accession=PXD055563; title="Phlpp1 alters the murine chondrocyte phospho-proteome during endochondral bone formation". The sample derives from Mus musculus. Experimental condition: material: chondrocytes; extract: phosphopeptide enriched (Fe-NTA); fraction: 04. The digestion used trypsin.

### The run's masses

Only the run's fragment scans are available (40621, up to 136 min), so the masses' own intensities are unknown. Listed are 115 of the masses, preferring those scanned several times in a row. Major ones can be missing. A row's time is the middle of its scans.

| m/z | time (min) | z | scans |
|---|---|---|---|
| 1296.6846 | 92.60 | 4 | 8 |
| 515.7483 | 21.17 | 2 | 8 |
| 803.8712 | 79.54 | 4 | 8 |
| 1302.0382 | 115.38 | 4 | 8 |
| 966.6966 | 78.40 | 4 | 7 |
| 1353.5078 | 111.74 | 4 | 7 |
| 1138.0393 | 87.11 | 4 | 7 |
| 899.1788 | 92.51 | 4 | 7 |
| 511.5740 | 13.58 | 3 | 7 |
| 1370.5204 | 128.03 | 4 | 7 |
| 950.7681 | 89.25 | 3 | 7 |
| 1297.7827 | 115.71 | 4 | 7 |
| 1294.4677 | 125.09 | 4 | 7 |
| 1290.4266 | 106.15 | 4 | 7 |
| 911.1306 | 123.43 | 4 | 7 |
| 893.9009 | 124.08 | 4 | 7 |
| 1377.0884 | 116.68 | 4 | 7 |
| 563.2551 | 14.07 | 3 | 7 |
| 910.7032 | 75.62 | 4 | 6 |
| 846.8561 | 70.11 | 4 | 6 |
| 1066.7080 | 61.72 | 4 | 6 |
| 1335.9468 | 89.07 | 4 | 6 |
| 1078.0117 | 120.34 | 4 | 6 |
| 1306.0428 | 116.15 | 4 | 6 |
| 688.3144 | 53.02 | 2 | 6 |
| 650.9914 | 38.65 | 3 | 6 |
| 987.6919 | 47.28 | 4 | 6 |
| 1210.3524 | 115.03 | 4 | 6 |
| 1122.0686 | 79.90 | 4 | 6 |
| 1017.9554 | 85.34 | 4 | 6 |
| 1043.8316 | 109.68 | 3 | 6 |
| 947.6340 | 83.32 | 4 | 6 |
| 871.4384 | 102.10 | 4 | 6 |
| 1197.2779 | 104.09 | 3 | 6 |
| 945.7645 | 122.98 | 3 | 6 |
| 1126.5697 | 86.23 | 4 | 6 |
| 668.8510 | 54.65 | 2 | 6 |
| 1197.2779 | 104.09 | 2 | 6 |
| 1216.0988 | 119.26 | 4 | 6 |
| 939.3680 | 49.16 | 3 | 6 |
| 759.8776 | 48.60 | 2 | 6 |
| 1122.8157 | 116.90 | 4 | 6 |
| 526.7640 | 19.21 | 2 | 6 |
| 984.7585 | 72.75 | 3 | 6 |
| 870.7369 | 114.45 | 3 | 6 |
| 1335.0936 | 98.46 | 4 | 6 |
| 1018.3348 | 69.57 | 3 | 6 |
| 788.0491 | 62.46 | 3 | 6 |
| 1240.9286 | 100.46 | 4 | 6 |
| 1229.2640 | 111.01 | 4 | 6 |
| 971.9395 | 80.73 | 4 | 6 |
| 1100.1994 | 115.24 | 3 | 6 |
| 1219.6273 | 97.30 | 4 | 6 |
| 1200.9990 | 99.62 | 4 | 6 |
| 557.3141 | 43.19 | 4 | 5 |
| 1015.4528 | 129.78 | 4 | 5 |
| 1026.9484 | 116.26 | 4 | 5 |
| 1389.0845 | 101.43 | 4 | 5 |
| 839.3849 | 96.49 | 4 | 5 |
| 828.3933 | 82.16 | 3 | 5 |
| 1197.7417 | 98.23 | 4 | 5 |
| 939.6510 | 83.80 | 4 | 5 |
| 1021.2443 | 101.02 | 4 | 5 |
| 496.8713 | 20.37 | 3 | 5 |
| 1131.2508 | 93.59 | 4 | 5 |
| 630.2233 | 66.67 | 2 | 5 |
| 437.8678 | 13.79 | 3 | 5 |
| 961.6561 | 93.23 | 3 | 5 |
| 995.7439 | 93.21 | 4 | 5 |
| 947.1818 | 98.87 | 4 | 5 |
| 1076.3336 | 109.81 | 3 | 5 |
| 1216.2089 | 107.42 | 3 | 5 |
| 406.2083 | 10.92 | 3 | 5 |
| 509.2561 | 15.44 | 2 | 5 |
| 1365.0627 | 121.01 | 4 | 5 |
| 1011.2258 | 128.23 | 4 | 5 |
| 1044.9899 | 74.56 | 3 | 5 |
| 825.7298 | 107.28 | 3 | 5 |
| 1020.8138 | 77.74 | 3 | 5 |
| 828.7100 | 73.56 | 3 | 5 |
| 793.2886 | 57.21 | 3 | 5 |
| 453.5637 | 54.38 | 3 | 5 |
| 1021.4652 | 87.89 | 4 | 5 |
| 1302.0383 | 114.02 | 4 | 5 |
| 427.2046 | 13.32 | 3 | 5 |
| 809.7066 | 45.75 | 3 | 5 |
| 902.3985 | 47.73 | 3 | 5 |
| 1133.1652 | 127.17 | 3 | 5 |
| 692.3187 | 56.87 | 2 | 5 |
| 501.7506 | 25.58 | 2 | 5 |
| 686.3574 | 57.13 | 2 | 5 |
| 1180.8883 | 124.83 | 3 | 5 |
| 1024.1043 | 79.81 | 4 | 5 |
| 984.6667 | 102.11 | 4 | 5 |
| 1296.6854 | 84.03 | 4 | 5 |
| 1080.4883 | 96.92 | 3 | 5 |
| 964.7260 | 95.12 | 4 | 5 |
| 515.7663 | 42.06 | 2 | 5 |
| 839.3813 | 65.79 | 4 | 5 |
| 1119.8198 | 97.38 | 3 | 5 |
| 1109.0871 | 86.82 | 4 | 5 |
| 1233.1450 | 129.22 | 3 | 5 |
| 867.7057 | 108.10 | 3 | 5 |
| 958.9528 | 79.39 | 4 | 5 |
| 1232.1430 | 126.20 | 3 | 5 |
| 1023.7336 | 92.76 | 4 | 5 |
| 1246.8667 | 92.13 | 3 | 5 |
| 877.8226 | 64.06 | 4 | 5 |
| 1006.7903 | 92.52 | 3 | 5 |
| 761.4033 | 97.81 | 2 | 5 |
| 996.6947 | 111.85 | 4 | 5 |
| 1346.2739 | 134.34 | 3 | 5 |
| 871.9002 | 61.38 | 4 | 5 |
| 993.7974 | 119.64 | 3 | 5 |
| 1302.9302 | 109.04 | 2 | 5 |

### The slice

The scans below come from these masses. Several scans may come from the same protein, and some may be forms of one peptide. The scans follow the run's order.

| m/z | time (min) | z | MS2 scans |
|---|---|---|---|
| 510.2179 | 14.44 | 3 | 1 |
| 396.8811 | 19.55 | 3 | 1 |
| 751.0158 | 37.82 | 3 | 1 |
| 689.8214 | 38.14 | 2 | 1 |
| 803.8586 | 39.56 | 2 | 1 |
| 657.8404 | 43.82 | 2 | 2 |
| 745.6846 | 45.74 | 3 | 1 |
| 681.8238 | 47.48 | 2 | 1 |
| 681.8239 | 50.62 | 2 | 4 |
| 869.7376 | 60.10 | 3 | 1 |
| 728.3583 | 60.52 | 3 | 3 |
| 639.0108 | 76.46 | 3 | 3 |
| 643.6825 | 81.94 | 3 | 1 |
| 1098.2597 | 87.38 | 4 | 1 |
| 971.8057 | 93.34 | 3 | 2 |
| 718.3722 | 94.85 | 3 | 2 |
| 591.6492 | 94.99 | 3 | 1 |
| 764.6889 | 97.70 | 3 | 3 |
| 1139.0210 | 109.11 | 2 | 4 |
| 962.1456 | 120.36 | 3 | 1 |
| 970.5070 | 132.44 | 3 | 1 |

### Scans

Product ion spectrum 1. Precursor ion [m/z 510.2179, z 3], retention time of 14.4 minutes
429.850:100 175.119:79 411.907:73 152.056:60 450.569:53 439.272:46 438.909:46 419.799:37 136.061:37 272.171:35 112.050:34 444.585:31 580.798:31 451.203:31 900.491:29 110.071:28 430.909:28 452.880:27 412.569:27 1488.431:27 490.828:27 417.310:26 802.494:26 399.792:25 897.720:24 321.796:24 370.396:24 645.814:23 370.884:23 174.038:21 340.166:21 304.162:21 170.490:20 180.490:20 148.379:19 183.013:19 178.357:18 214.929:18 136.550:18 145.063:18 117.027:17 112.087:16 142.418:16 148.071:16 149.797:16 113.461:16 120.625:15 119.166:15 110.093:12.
Ions assigned: y1 +R (175.119), y2 +P (272.171), R-NH3 immonium (112.087)
Sequences that fit: {"(ac)-METYES(ph)PSPLPR": "35%", "(ac)-METYESPS(ph)PLPR": "25%"}
Protein: Microprocessor complex subunit DGCR8 (Dgcr8, Q9EQM6), if the peptide is right

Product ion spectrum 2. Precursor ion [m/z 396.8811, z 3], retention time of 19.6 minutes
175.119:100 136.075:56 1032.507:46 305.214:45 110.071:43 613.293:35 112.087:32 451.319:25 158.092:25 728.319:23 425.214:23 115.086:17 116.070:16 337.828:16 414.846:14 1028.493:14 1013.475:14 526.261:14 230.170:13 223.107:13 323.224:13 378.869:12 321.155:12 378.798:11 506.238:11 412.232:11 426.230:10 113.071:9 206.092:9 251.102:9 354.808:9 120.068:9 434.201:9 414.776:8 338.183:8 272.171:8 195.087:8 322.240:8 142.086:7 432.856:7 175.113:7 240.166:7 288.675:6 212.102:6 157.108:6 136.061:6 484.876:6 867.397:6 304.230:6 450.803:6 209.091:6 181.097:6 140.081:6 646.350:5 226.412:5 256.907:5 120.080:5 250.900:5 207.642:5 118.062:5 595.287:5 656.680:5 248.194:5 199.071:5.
Ions assigned: y1 +R (175.119), y2 +Y (338.183), y3 +S (425.214), y4 +T (526.261), y5 +S (613.293), y6 +D (728.319), b2²⁺ +(tmtpro)-RD (288.675), b5²⁺ +STS (426.230), y1-H2O (157.108), y1-NH3 (158.092), y2-NH3 (321.155), y5-H2O (595.287), b3-NH3 (646.350), R-NH3 immonium (112.087), Y immonium (136.075), intact tag (305.214)
Sequences that fit: {"(tmtpro)-RDSTSYR": "99%"}
Protein: Probable ATP-dependent RNA helicase DDX17 (Ddx17, Q501J6)

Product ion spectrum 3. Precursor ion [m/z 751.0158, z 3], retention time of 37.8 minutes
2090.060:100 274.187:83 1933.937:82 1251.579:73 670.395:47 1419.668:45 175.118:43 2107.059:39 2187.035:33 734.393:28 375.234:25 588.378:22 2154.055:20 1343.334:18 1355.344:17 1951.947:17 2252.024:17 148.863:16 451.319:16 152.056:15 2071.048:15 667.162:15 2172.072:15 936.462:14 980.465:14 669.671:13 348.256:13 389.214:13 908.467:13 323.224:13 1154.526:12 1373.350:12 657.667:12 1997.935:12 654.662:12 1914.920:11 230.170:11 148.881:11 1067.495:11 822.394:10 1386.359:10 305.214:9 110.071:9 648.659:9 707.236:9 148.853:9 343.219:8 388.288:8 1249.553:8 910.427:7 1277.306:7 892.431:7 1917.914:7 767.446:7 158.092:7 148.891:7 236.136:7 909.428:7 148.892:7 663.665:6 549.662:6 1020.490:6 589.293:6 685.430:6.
Ions assigned: y1 +R (175.118), y3 +LS (375.234), y8 (822.394), y9 +S (909.428), y10 +A (980.465), y11 +S (1067.495), y12 +S (1154.526), y13 +P (1251.579), y15 +PA (1419.668), y1-NH3 (158.092), b4-H3PO4 (734.393), b6-CH4SO (936.462), intact tag (305.214), y9 iso1 (910.427)
Sequences that fit: {"(tmtpro)-M(ox)RGS(ph)PAPSSASSSASDLSR": "99%"}
Protein: COP9 signalosome complex subunit 1 (Gps1, G3UXW9)

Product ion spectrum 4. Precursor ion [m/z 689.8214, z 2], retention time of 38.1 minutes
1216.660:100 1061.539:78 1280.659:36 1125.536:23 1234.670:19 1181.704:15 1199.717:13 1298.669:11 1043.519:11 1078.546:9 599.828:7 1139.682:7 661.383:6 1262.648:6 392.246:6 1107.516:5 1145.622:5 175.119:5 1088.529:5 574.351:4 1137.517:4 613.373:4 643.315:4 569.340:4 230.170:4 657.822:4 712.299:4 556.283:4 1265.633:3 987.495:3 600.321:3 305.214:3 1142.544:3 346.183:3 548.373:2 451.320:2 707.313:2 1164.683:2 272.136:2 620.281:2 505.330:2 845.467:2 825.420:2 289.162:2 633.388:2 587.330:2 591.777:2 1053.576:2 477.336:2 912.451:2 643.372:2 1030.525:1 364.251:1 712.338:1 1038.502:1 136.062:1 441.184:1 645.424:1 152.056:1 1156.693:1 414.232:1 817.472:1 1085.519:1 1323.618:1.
Ions assigned: y1 +R (175.119), y2 +N (289.162), y5 +PSM(ox) (620.281), y6 +S (707.313), b1 +(tmtpro)-S (392.246), b2 +I (505.330), y2-NH3 (272.136), y5-CH4SO (556.283), y6-CH4SO (643.315), b3-H3PO4 (574.351), b4-H3PO4 (661.383), b6-H3PO4 (845.467), a1 (364.251), a2 (477.336), prec-CH4SO²⁺ (657.822), intact tag (305.214)
Sequences that fit: {"(tmtpro)-SIS(ph)SPSM(ox)NR": "90%"}
Protein: Kinesin family member 13B (Kif13b, A0A286YCV9)

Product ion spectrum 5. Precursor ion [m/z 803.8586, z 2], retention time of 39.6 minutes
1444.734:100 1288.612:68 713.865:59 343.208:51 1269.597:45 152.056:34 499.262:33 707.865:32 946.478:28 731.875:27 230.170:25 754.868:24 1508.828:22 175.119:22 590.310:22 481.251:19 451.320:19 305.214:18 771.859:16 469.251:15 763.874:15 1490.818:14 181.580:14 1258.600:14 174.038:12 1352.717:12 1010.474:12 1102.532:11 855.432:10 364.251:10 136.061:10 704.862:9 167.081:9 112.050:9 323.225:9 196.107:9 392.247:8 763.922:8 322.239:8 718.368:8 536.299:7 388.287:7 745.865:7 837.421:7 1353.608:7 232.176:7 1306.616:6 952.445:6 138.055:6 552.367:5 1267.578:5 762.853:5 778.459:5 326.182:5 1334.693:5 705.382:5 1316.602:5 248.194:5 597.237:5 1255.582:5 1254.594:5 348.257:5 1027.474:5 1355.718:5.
Ions assigned: y1 +R (175.119), y3 +PA (343.208), y5 +SS(ph) (597.237), b1 +(tmtpro)-S (392.247), b6 (1010.474), y3-NH3 (326.182), y5-H3PO4 (499.262), y8-H3PO4 (855.432), b3-CH4SO (590.310), b4-CH4SO (718.368), b6-CH4SO (946.478), a1 (364.251), prec-H3PO4²⁺ (754.868), prec-CH4SO²⁺ (771.859), intact tag (305.214)
Sequences that fit: {"(tmtpro)-SM(ox)DQLDSS(ph)PAR": "85%", "(tmtpro)-SM(ox)DQLDS(ph)SPAR": "15%"}
Protein: Kinetochore-associated protein DSN1 homolog (Dsn1, Q9CYC5)

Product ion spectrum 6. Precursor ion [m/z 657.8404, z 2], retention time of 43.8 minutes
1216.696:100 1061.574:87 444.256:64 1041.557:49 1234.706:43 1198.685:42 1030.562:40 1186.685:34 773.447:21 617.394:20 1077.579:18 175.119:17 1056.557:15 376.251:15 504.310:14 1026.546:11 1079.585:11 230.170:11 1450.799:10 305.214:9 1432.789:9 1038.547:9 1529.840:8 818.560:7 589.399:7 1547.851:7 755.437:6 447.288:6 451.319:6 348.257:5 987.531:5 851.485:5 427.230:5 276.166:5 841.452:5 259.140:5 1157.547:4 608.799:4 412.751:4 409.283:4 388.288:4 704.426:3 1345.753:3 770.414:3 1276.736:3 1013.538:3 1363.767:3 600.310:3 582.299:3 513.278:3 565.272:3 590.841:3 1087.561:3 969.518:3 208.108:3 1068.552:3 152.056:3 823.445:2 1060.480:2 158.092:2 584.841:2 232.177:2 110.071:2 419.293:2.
Ions assigned: y1 +R (175.119), y2 +T (276.166), y4 +PA (444.256), b1 +(tmtpro)-A (376.251), b2 +A (447.288), b3 +G (504.310), b4 +I (617.394), b5 +S (704.426), y1-NH3 (158.092), y2-NH3 (259.140), y4-NH3 (427.230), y5-H3PO4 (513.278), y6-H3PO4 (600.310), y8-H3PO4 (770.414), y9-H3PO4 (841.452), b6-H3PO4 (773.447), a1 (348.257), a2 (419.293), a4 (589.399), intact tag (305.214)
Sequences that fit: {"(tmtpro)-AAGISS(ph)PATR": "99%"}
Protein: Unconventional myosin-IXb (Myo9b, Q9QY06)

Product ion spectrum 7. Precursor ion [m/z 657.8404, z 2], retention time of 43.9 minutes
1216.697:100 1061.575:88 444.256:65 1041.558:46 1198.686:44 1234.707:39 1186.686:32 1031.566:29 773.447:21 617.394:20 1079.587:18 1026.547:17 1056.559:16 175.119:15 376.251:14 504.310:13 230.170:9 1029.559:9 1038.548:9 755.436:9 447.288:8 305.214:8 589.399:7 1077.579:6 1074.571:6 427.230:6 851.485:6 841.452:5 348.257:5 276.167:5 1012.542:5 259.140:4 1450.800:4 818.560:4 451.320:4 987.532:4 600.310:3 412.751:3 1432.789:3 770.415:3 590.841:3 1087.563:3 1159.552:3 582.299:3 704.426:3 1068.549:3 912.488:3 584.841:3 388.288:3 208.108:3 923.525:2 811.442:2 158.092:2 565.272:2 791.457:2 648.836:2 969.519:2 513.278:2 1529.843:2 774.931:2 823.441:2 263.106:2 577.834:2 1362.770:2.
Same precursor as scan 6 and at about the same time. Shared peaks include scan 6's b1, b2, b3, b4, b5, y1, y2 and y4.
Ions assigned: y1 +R (175.119), y2 +T (276.167), y4 +PA (444.256), b1 +(tmtpro)-A (376.251), b2 +A (447.288), b3 +G (504.310), b4 +I (617.394), b5 +S (704.426), y1-NH3 (158.092), y2-NH3 (259.140), y4-NH3 (427.230), y5-H3PO4 (513.278), y6-H3PO4 (600.310), y8-H3PO4 (770.415), y9-H3PO4 (841.452), b6-H3PO4 (773.447), a1 (348.257), a4 (589.399), prec-H2O²⁺ (648.836), intact tag (305.214)
Sequences that fit: {"(tmtpro)-AAGISS(ph)PATR": "99%"}
Protein: Unconventional myosin-IXb (Myo9b, Q9QY06)

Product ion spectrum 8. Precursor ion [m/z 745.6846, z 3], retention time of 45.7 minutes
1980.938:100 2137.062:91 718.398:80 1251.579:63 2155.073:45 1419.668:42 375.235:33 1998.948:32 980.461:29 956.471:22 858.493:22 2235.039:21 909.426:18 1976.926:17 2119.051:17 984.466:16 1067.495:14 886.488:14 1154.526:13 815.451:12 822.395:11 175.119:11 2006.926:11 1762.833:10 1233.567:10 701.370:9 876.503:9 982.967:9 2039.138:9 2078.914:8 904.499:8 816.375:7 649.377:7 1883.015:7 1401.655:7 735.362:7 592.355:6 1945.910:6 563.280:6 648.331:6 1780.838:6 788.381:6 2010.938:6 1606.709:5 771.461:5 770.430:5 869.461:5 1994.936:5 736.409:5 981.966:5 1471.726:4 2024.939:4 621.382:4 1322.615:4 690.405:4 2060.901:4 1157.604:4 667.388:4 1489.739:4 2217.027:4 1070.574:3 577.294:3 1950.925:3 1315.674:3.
Against scan 3, this peptide measures about 15.99 Da lighter. The peaks in common include that scan's y3, y8, y9, y10, y11, y12, y13 and y15.
Ions assigned: y1 +R (175.119), y3 +LS (375.235), y5 +SD (577.294), y6 +A (648.331), y7 +S (735.362), y8 +S (822.395), y9 +S (909.426), y10 +A (980.461), y11 +S (1067.495), y12 +S (1154.526), y13 +P (1251.579), y14 +A (1322.615), y15 +P (1419.668), b2 +(tmtpro)-MR (592.355), b3 +G (649.377), b4 +S(ph) (816.375), b6 +PA (984.466), y13-H2O (1233.567), y15-H2O (1401.655), b4-H3PO4 (718.398), b5-H3PO4 (815.451), b6-H3PO4 (886.488), b8-H3PO4 (1070.574), b9-H3PO4 (1157.604), b11-H3PO4 (1315.674), b13-H3PO4 (1489.739), b16-H3PO4 (1762.833), a3 (621.382), a4 (788.381), a6 (956.471), prec (2235.039)
Sequences that fit: {"(tmtpro)-MRGS(ph)PAPSSASSSASDLSR": "99%"}
Protein: COP9 signalosome complex subunit 1 (Gps1, G3UXW9)

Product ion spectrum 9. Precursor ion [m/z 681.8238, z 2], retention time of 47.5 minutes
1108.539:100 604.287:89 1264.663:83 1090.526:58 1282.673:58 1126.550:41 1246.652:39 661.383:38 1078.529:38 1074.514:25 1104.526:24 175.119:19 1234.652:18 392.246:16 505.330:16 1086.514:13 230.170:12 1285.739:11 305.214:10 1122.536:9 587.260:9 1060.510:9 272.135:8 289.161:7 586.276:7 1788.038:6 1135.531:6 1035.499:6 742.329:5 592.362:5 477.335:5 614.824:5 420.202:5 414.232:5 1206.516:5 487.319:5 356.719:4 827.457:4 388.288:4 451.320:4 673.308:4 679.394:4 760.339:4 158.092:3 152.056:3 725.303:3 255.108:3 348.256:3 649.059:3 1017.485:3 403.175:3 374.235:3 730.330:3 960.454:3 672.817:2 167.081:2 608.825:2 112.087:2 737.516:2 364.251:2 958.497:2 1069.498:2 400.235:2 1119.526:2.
Against scan 4, the neutral mass is about 16.00 Da lighter. Recurring here: scan 4's b1, b2, y1 and y2. Moved by the same mass: that scan's y5 to 604.287.
Ions assigned: y1 +R (175.119), y2 +N (289.161), y3 +M (420.202), y5 +PS (604.287), b1 +(tmtpro)-S (392.246), b2 +I (505.330), b3 +S (592.362), y1-NH3 (158.092), y2-NH3 (272.135), y3-NH3 (403.175), y5-H2O (586.276), y5-NH3 (587.260), y7-H3PO4 (760.339), b2-H2O (487.319), b4-H3PO4 (661.383), a1 (364.251), a2 (477.335), prec-H2O²⁺ (672.817), prec-NH3²⁺ (673.308), R-NH3 immonium (112.087), intact tag (305.214)
Sequences that fit: {"(tmtpro)-SISS(ph)PSMNR": "99%"}
Protein: Kinesin family member 13B (Kif13b, A0A286YCV9)

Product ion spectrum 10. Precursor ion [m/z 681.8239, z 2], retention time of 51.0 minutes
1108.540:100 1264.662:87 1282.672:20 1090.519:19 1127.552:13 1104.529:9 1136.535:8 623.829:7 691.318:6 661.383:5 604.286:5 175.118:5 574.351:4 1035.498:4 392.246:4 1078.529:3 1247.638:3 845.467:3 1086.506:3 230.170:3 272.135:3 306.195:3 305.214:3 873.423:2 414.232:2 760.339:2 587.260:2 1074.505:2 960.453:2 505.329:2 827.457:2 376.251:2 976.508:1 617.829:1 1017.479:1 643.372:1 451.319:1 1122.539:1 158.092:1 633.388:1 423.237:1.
The same precursor as scan 9, but 3 min later. A modification may sit on another residue here, which would move the fragments between the two sites. Shared peaks include that scan's b1, b2, y1 and y5.
Ions assigned: y1 +R (175.118), y5 (604.286), y6 +S (691.318), b1 +(tmtpro)-S (392.246), b2 +I (505.329), y1-NH3 (158.092), y2-NH3 (272.135), y5-NH3 (587.260), y7-H3PO4 (760.339), y8-H3PO4 (873.423), b3-H3PO4 (574.351), b4-H3PO4 (661.383), b6-H3PO4 (845.467), b7-H3PO4 (976.508), intact tag (305.214)
Sequences that fit: {"(tmtpro)-SIS(ph)SPSMNR": "90%"}
Protein: Kinesin family member 13B (Kif13b, A0A286YCV9)

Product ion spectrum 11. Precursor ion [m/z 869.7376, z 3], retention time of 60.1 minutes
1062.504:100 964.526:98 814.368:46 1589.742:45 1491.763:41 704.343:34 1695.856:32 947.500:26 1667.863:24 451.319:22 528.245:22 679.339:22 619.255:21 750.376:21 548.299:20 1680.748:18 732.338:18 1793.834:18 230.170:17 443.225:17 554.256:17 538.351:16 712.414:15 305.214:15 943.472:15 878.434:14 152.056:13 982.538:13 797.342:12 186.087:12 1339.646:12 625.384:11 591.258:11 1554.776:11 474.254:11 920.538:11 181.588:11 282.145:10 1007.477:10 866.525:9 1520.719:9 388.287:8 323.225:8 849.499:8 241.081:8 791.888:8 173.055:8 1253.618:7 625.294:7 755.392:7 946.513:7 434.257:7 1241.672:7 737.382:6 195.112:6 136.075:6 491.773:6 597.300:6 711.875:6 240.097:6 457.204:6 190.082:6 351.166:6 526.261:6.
Ions assigned: y2 +NG (190.082), y9 (814.368), b4²⁺ (434.257), b5 +D (982.538), b5²⁺ (491.773), b8²⁺ +PPT(ph) (679.339), b9 +Y (1520.719), b10 +C(cam) (1680.748), b11 +L (1793.834), y2-NH3 (173.055), y9-NH3 (797.342), b4-H2O (849.499), b5-H2O (964.526), b8-H2O (1339.646), b9-H3PO4²⁺ (711.875), b10-H3PO4²⁺ (791.888), b11-H3PO4 (1695.856), internal PPS (282.145), internal PSSGQ (457.204), internal PPSSGQ (554.256), Y immonium (136.075), intact tag (305.214)
Sequences that fit: {"(tmtpro)-RRYSDPPT(ph)YC(cam)LPPSSGQANG": "75%", "(tmtpro)-RRYS(ph)DPPTYC(cam)LPPSSGQANG": "15%"}
Protein: Unconventional myosin-IXb (Myo9b, Q9QY06)

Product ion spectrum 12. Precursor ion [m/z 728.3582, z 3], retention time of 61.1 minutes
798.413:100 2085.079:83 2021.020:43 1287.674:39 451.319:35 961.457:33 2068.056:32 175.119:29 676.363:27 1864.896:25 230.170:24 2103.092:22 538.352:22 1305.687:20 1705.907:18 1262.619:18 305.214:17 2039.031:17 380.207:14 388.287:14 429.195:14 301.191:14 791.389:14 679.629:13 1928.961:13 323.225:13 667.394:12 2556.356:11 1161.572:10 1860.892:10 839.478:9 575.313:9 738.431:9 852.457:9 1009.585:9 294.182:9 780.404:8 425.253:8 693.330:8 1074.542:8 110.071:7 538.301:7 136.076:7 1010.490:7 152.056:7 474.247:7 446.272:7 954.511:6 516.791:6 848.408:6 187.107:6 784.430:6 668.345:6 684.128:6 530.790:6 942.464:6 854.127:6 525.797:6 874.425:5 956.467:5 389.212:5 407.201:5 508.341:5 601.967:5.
Ions assigned: y1 +R (175.119), y4 +LSY (538.301), y6 +PY (798.413), y8 +PD (1010.490), b4²⁺ (474.247), b8²⁺ (693.330), y3-H2O (407.201), y6-H2O (780.404), b4-H3PO4²⁺ (425.253), b8-H3PO4 (1287.674), Y immonium (136.076), intact tag (305.214)
Sequences that fit: {"(tmtpro)-RYRS(ph)PEPDPYLSYR": "90%"}
Protein: Dual specificity protein kinase CLK3 (Clk3, O35492)

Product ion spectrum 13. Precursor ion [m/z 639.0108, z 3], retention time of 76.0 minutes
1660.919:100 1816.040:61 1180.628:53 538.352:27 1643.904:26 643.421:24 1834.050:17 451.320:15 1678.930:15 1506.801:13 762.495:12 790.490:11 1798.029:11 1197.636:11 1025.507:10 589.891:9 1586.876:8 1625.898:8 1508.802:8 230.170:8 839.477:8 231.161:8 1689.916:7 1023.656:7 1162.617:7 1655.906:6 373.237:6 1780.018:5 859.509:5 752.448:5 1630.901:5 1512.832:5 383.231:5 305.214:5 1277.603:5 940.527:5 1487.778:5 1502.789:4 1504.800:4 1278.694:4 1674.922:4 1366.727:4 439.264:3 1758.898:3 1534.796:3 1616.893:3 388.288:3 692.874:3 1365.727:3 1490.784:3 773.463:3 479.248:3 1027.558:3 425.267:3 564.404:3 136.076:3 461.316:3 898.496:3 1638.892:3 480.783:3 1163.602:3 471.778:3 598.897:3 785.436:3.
Ions assigned: y1 +K(tmtpro) (451.320), y2 +S (538.352), y4 +DV (752.448), y5 +S (839.477), y6 +T (940.527), y7 +S (1027.558), b1 +(tmtpro)-R (461.316), b1²⁺ (231.161), b3-H3PO4 (643.421), b4-H3PO4 (790.490), b5-H3PO4²⁺ (439.264), b5-H2O²⁺ (479.248), b8-H3PO4 (1180.628), b10-H3PO4 (1366.727), intact tag (305.214)
Sequences that fit: {"(tmtpro)-RIS(ph)FSTSDVSK(tmtpro)": "90%", "(tmtpro)-RISFS(ph)TSDVSK(tmtpro)": "5%"}
Protein: a variant or close relative of Unconventional myosin-IXb (Myo9b, Q9QY06)

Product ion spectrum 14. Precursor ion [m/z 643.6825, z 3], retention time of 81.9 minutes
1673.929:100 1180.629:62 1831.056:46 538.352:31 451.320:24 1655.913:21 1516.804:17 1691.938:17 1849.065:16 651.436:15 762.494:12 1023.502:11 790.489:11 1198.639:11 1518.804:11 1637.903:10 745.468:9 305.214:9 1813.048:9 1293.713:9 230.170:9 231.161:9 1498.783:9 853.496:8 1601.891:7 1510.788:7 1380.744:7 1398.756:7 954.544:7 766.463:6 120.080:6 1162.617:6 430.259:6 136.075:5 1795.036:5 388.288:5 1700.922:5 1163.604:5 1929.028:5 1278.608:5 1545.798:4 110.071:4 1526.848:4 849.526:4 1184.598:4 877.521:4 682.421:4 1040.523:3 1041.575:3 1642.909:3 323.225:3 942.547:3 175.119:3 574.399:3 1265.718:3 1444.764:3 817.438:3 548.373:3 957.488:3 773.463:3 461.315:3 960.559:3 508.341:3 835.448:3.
Ions assigned: y1 +K(tmtpro) (451.320), y2 +S (538.352), y3 +I (651.436), y4 +D (766.463), y5 +S (853.496), y6 +T (954.544), y7 +S (1041.575), b1 +(tmtpro)-R (461.315), b1²⁺ (231.161), b2 +I (574.399), b8 (1278.608), b4-H3PO4 (790.489), b5-H3PO4 (877.521), b5-H2O (957.488), b8-H3PO4 (1180.629), b9-H3PO4 (1293.713), b10-H3PO4 (1380.744), prec (1929.028), F immonium (120.080), intact tag (305.214)
Sequences that fit: {"(tmtpro)-RIS(ph)FSTSDISK(tmtpro)": "95%"}
Protein: Unconventional myosin-IXb (Myo9b, Q9QY06)

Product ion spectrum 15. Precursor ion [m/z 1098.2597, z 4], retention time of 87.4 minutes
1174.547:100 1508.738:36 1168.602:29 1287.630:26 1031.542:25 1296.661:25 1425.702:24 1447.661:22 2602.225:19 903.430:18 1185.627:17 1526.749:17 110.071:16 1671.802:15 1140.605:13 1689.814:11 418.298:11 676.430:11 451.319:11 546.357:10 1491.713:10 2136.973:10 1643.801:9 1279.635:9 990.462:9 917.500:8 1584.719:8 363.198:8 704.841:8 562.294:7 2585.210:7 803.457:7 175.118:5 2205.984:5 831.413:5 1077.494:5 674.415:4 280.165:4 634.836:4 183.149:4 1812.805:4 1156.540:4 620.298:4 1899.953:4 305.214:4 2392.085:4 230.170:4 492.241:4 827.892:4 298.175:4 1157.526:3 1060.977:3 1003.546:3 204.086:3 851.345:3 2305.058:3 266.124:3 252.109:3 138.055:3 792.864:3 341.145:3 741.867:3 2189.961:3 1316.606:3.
Ions assigned: y1 +R (175.118), y3 +ST (363.198), y4 +E (492.241), y5 +Q (620.298), y7 +PW (903.430), y8 +S (990.462), y9 +S (1077.494), y10 +P (1174.547), y11 +L (1287.630), y12 +C(cam) (1447.661), y13 +H (1584.719), y13²⁺ (792.864), y15 +NN (1812.805), b1 +(tmtpro)-L (418.298), b2 +Q (546.357), b3 +Q (674.415), b4 +E (803.457), b5 +N (917.500), b6 +N (1031.542), b7 +H (1168.602), b8 +Q (1296.661), b9 +E (1425.702), b10 +T (1526.749), b11 +Y (1689.814), b13 +PL (1899.953), y10-H2O (1156.540), y10-NH3 (1157.526), y18-NH3²⁺ (1060.977), b8-NH3 (1279.635), b9-NH3²⁺ (704.841), b10-H2O (1508.738), b11-H2O (1671.802), a6 (1003.546), a7 (1140.605), internal NH (252.109), internal HQ (266.124), internal PLS-H2O (280.165), internal PLS (298.175), H immonium (110.071), intact tag (305.214)
Sequences that fit: {"(tmtpro)-LQQENNHQETYPLSVS(ph)PVENNHC(cam)LPSSPWQESTR": "80%", "(tmtpro)-LQQENNHQETYPLS(ph)VSPVENNHC(cam)LPSSPWQESTR": "15%"}
Protein: Transcription factor ETV6 (Etv6, P97360)

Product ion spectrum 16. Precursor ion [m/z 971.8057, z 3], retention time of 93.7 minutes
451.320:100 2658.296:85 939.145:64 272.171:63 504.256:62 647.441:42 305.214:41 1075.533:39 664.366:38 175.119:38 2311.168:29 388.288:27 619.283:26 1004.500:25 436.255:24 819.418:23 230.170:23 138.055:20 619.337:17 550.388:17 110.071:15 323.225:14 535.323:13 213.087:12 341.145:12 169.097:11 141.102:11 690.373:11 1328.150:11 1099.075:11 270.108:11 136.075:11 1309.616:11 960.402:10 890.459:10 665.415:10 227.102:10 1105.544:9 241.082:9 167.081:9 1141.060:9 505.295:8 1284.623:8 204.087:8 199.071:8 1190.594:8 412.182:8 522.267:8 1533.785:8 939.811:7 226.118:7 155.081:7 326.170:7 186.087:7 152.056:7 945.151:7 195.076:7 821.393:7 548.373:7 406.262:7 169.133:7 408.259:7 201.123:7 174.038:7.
Ions assigned: y1 +R (175.119), y2 +P (272.171), b1 +(tmtpro)-M (436.255), b2 +V (535.323), b3 +E (664.366), b5 +PE (890.459), b6 +N (1004.500), b7 +A (1075.533), b17²⁺ (1099.075), y4-H3PO4 (504.256), y5-H3PO4 (619.283), y8-H3PO4 (960.402), y20-H3PO4²⁺ (1141.060), y21-H3PO4²⁺ (1190.594), a1 (408.259), prec-H3PO4³⁺ (939.145), internal VEP (326.170), internal PEN (341.145), internal PENA (412.182), Y immonium (136.075), intact tag (305.214)
Sequences that fit: {"(tmtpro)-MVEPENAVTITPLRPEDDYS(ph)PR": "99%"}
Protein: Protein scribble homolog (Scrib, Q80U72)

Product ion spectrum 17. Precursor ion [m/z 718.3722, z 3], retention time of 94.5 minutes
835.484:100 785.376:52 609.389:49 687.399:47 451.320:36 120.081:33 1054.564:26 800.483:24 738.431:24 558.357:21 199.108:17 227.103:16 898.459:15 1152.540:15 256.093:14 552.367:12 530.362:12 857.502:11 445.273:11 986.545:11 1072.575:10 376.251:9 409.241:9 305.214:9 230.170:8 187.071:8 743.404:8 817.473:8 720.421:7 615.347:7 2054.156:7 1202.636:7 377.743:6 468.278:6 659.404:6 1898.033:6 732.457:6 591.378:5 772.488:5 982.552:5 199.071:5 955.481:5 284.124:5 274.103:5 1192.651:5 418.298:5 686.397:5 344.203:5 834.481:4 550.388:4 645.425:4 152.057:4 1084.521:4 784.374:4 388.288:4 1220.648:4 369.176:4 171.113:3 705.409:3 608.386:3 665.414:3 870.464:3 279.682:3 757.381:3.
Ions assigned: y1 +K(tmtpro) (451.320), y2 +T (552.367), y3 +G (609.389), y4 +E (738.431), y5 +P (835.484), y6 +F (982.552), b1 +(tmtpro)-A (376.251), b4 +S(ph)LE (785.376), b5 +I (898.459), b6 +G (955.481), b7 +E (1084.521), y3-H2O (591.378), y4-H2O (720.421), y5-H2O (817.473), y5-H2O²⁺ (409.241), b2-H3PO4 (445.273), b3-H3PO4 (558.357), b4-H3PO4 (687.399), b5-H3PO4 (800.483), b6-H3PO4 (857.502), b7-H3PO4 (986.545), b9-H3PO4 (1220.648), a4 (757.381), a5 (870.464), internal IG (171.113), internal GE (187.071), internal PE-CO (199.108), internal PE (227.103), internal GES-H2O (256.093), internal GES (274.103), internal PEG (284.124), F immonium (120.081), intact tag (305.214)
Sequences that fit: {"(tmtpro)-AS(ph)LEIGESFPEGTK(tmtpro)": "99%"}
Protein: Unconventional myosin-IXb (Myo9b, Q9QY06)

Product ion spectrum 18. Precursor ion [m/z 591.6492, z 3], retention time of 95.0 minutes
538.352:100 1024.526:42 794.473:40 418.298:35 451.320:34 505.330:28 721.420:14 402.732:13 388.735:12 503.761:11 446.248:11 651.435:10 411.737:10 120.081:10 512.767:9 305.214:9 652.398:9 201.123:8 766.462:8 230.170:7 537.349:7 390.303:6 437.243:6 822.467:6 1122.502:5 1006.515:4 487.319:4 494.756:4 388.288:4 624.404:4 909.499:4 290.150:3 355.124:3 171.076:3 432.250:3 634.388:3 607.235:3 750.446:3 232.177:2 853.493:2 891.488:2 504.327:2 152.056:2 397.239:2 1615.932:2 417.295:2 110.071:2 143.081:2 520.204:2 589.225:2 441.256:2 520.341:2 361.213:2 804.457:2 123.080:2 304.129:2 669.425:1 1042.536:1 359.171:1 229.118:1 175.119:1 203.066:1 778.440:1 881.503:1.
Against scan 14, this peptide measures about 156.10 Da lighter. The peaks in common include that scan's y1, y2, y3, y4 and y5. Moved by the same mass: scan 14's b2 to 418.298 (b1 here), b8 to 1122.502 (b7 here).
Ions assigned: y1 +K(tmtpro) (451.320), y2 +S (538.352), y3 +I (651.435), y4 +D (766.462), y5 +S (853.493), b1 +(tmtpro)-I (418.298), b2 +S (505.330), b3 +F (652.398), b7 (1122.502), y2-H2O (520.341), b2-H2O (487.319), b3-H2O (634.388), b4-H3PO4 (721.420), b5-H3PO4 (822.467), b6-H3PO4 (909.499), b7-H3PO4 (1024.526), a1 (390.303), a3 (624.404), internal IS (201.123), internal SD (203.066), internal DI (229.118), F immonium (120.081), intact tag (305.214)
Sequences that fit: {"(tmtpro)-ISFS(ph)TSDISK(tmtpro)": "98%"}
Protein: Unconventional myosin-IXb (Myo9b, Q9QY06)

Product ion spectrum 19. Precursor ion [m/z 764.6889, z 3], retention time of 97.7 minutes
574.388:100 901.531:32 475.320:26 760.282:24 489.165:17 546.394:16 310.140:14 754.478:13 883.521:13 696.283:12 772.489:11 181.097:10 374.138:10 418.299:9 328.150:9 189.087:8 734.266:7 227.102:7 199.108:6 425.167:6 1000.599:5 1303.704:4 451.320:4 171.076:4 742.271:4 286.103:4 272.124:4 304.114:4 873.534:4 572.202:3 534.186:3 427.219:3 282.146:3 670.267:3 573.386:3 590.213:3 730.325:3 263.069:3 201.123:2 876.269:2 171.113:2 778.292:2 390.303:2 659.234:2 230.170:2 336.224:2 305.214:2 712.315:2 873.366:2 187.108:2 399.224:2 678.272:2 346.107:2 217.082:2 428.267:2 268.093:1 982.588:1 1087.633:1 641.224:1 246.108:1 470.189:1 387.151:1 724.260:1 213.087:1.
Ions assigned: y7 (876.269), b1 +(tmtpro)-L (418.299), b2 +G (475.320), b3 +V (574.388), b5 +PT (772.489), b6 +E (901.531), b7 +V (1000.599), b8 +S (1087.633), b10 +TD (1303.704), y2-H3PO4 (189.087), y7-H3PO4 (778.292), b5-H2O (754.478), b6-H2O (883.521), b7-H2O (982.588), a1 (390.303), a3 (546.394), a6 (873.534), internal PT-CO (171.113), internal PT-H2O (181.097), internal VS (187.108), internal PT (199.108), internal TD (217.082), internal PE (227.102), internal M(ox)D (263.069), internal STD-H2O (286.103), internal STD (304.114), internal PTE-H2O (310.140), internal PTE (328.150), internal PEM(ox) (374.138), internal VPTE (427.219), internal PEM(ox)D (489.165), internal PEM(ox)DT (590.213), intact tag (305.214)
Sequences that fit: {"(tmtpro)-LGVPTEVSTDIPEM(ox)DTS(ph)T": "50%", "(tmtpro)-LGVPTEVSTDIPEM(ox)DTST(ph)": "25%", "(tmtpro)-LGVPTEVSTDIPEM(ox)DT(ph)ST": "20%"}
Protein: Zinc finger protein 593 (Znf593, Q9DB42)

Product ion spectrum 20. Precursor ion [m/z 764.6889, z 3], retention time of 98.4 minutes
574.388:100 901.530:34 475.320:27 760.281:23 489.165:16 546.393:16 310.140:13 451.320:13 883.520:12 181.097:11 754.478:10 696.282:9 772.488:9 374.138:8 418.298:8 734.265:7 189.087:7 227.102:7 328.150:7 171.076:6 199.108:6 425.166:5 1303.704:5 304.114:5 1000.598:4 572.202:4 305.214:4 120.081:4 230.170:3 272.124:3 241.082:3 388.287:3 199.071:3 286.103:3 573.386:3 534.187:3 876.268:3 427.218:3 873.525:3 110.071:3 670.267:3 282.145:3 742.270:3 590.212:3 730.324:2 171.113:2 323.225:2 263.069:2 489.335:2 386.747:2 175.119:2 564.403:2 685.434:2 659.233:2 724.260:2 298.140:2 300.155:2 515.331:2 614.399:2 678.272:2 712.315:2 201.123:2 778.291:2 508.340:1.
Ions assigned: y7 (876.268), b1 +(tmtpro)-L (418.298), b2 +G (475.320), b3 +V (574.388), b5 +PT (772.488), b6 +E (901.530), b7 +V (1000.598), b10 +STD (1303.704), y2-H3PO4 (189.087), y7-H3PO4 (778.291), b5-H2O (754.478), b6-H2O (883.520), a3 (546.393), internal PT-CO (171.113), internal PT-H2O (181.097), internal PT (199.108), internal PE (227.102), internal M(ox)D (263.069), internal STD-H2O (286.103), internal STD (304.114), internal PTE-H2O (310.140), internal PTE (328.150), internal PEM(ox) (374.138), internal VPTE (427.218), internal PEM(ox)D (489.165), internal PEM(ox)DT (590.212), intact tag (305.214)
Sequences that fit: {"(tmtpro)-LGVPTEVSTDIPEM(ox)DTS(ph)T": "45%", "(tmtpro)-LGVPTEVSTDIPEM(ox)DTST(ph)": "30%", "(tmtpro)-LGVPTEVSTDIPEM(ox)DT(ph)ST": "20%"}
Protein: Zinc finger protein 593 (Znf593, Q9DB42)

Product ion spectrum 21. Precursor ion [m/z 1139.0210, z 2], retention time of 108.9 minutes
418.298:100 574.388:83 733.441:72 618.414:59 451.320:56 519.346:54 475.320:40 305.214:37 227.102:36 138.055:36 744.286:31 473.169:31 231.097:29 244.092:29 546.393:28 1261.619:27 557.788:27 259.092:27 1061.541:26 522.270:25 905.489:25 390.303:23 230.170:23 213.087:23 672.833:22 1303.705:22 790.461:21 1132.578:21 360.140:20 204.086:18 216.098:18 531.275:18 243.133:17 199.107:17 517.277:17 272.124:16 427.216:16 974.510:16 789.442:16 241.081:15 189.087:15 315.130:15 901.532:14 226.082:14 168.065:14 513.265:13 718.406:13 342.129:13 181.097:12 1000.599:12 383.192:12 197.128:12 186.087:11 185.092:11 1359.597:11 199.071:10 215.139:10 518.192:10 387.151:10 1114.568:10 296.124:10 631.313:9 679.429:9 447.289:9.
Ions assigned: b1 +(tmtpro)-L (418.298), b2 +G (475.320), b3 +V (574.388), b6 +PTE (901.532), b7 +V (1000.599), b10 +STD (1303.705), y2-H3PO4 (189.087), a1 (390.303), a3 (546.393), internal VPTE (427.216), internal PEMD (473.169), intact tag (305.214)
Sequences that fit: {"(tmtpro)-LGVPTEVSTDIPEMDTS(ph)T isolated at M+1": "20%", "(tmtpro)-LGVPTEVSTDIPEMDT(ph)ST isolated at M+1": "10%"}
Protein: Zinc finger protein 593 (Znf593, Q9DB42), if the peptide is right

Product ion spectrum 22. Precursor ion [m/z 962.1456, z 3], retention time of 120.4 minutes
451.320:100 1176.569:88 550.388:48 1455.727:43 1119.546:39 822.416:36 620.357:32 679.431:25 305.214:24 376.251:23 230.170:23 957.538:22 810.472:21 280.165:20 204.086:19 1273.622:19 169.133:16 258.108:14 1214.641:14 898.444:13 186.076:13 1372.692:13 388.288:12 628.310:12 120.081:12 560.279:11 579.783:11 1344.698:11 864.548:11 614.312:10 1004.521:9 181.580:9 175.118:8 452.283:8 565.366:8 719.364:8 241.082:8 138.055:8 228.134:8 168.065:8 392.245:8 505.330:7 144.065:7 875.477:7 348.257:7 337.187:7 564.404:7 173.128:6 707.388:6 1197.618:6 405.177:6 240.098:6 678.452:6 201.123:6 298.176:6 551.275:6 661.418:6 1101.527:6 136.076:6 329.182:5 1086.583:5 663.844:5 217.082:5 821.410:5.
Ions assigned: y1 +K(tmtpro) (451.320), y2 +V (550.388), y3 +E (679.431), y4 +M (810.472), y5 +F (957.538), y6 +E (1086.583), y7 +Q (1214.641), b1 +(tmtpro)-S (392.245), b2 +L (505.330), b3 +D (620.357), b4 +S (707.388), b5 +D (822.416), y3-H2O (661.418), y7-NH3 (1197.618), b7-H3PO4 (1004.521), b8-H3PO4 (1119.546), b9-H3PO4 (1176.569), b10-H3PO4 (1273.622), b11-H3PO4 (1372.692), internal VT-CO (173.128), internal VT (201.123), internal VQ (228.134), internal QE-H2O (240.098), internal QE (258.108), internal PVT-H2O (280.165), internal PVT (298.176), internal TVQ (329.182), internal QEF (405.177), F immonium (120.081), intact tag (305.214)
Sequences that fit: {"(tmtpro)-SLDSDLS(ph)DGPVTVQEFMEVK(tmtpro)": "99%"}
Protein: GIT ArfGAP 2 (Git2, E9PVA6)

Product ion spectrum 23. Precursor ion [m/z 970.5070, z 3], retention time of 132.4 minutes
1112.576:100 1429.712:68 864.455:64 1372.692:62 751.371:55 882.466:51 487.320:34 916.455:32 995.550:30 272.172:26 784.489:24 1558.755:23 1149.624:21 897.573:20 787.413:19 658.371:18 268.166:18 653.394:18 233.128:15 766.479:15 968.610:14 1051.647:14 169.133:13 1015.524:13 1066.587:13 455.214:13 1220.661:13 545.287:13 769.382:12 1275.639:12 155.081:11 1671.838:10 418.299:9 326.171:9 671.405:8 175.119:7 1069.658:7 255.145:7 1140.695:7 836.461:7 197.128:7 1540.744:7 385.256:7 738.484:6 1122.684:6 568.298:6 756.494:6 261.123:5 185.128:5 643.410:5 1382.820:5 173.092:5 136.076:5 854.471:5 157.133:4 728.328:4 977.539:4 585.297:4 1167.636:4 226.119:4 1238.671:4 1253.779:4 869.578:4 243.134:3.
Ions assigned: y1 +R (175.119), y2 +P (272.172), y3 +L (385.256), y4 +C(cam) (545.287), y5 +I (658.371), y6 +E (787.413), y7 +E (916.455), y8 +V (1015.524), y9 +P (1112.576), y10 +Y (1275.639), y11 +P (1372.692), y12 +G (1429.712), y13 +E (1558.755), y14 +L (1671.838), b1 +(tmtpro)-L (418.299), b2 +S(ph) (585.297), b4 +PS (769.382), b5 +L (882.466), b6 +L (995.550), b7 +A (1066.587), b8 +T (1167.636), b9 +A (1238.671), y2-NH3 (255.145), y13-H2O (1540.744), b2-H3PO4 (487.320), b4-H3PO4 (671.405), b4-H2O (751.371), b5-H3PO4 (784.489), b5-H2O (864.455), b6-H3PO4 (897.573), b6-H2O (977.539), b7-H3PO4 (968.610), b8-H3PO4 (1069.658), b8-H2O (1149.624), b9-H3PO4 (1140.695), b9-H2O (1220.661), b10-H3PO4 (1253.779), b11-H3PO4 (1382.820), a5 (854.471), internal GP (155.081), internal LA-CO (157.133), internal PV-CO (169.133), internal AT (173.092), internal LA (185.128), internal PV (197.128), internal PY-CO (233.128), internal LE (243.134), internal PY (261.123), internal PVE (326.171), internal PVEE (455.214), internal PVEEI (568.298), internal PVEEIC(cam) (728.328), Y immonium (136.076)
Sequences that fit: {"(tmtpro)-LS(ph)PSLLATALEGPYPVEEIC(cam)LPR": "99%"}
Protein: Protein scribble homolog (Scrib, Q80U72)

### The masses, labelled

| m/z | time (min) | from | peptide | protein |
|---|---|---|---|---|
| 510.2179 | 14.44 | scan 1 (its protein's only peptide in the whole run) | (ac)-METYES(ph)PSPLPR (only a guess) | Dgcr8, if the peptide is right (rests on one peptide) |
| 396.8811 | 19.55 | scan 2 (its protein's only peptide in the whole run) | (tmtpro)-RDSTSYR | Ddx17 (rests on one peptide) |
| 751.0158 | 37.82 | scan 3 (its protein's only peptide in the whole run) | (tmtpro)-M(ox)RGS(ph)PAPSSASSSASDLSR | Gps1 (rests on one peptide) |
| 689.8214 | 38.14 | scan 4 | (tmtpro)-SIS(ph)SPSM(ox)NR | Kif13b |
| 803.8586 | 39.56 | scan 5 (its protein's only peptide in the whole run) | (tmtpro)-SM(ox)DQLDSS(ph)PAR (site uncertain) | Dsn1 (rests on one peptide) |
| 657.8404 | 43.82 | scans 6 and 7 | (tmtpro)-AAGISS(ph)PATR | Myo9b |
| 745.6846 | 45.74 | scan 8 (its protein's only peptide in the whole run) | (tmtpro)-MRGS(ph)PAPSSASSSASDLSR | Gps1 (rests on one peptide) |
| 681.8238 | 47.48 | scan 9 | (tmtpro)-SISS(ph)PSMNR | Kif13b |
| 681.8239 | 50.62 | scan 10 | (tmtpro)-SIS(ph)SPSMNR | Kif13b |
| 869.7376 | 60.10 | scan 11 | (tmtpro)-RRYSDPPT(ph)YC(cam)LPPSSGQANG (site uncertain) | Myo9b |
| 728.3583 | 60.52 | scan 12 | (tmtpro)-RYRS(ph)PEPDPYLSYR | Clk3 |
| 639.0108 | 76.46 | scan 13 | (tmtpro)-RIS(ph)FSTSDVSK(tmtpro) (site uncertain) | a variant or close relative of Myo9b |
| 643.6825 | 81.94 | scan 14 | (tmtpro)-RIS(ph)FSTSDISK(tmtpro) | Myo9b |
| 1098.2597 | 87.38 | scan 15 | (tmtpro)-LQQENNHQETYPLSVS(ph)PVENNHC(cam)LPSSPWQESTR (site uncertain) | Etv6 |
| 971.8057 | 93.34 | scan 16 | (tmtpro)-MVEPENAVTITPLRPEDDYS(ph)PR | Scrib |
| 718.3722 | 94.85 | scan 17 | (tmtpro)-AS(ph)LEIGESFPEGTK(tmtpro) | Myo9b |
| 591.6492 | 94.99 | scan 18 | (tmtpro)-ISFS(ph)TSDISK(tmtpro) | Myo9b |
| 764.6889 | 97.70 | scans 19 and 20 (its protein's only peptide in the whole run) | (tmtpro)-LGVPTEVSTDIPEM(ox)DTS(ph)T (site uncertain) | Znf593 (rests on one peptide) |
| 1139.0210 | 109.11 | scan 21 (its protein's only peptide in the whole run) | (tmtpro)-LGVPTEVSTDIPEMDTS(ph)T isolated at M+1 (only a guess) | Znf593, if the peptide is right (rests on one peptide) |
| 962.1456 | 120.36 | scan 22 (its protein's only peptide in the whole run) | (tmtpro)-SLDSDLS(ph)DGPVTVQEFMEVK(tmtpro) | Git2 (rests on one peptide) |
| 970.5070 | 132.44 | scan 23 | (tmtpro)-LS(ph)PSLLATALEGPYPVEEIC(cam)LPR | Scrib |

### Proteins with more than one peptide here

- Scans 6, 7, 11, 13, 14, 17 and 18: 6 peptides of Unconventional myosin-IXb (Myo9b, Q9QY06) or of its close relatives.
- Scans 16 and 23: 2 peptides of Protein scribble homolog (Scrib, Q80U72). These scans cover residues 802-823 and 973-995 of its 1665 residues.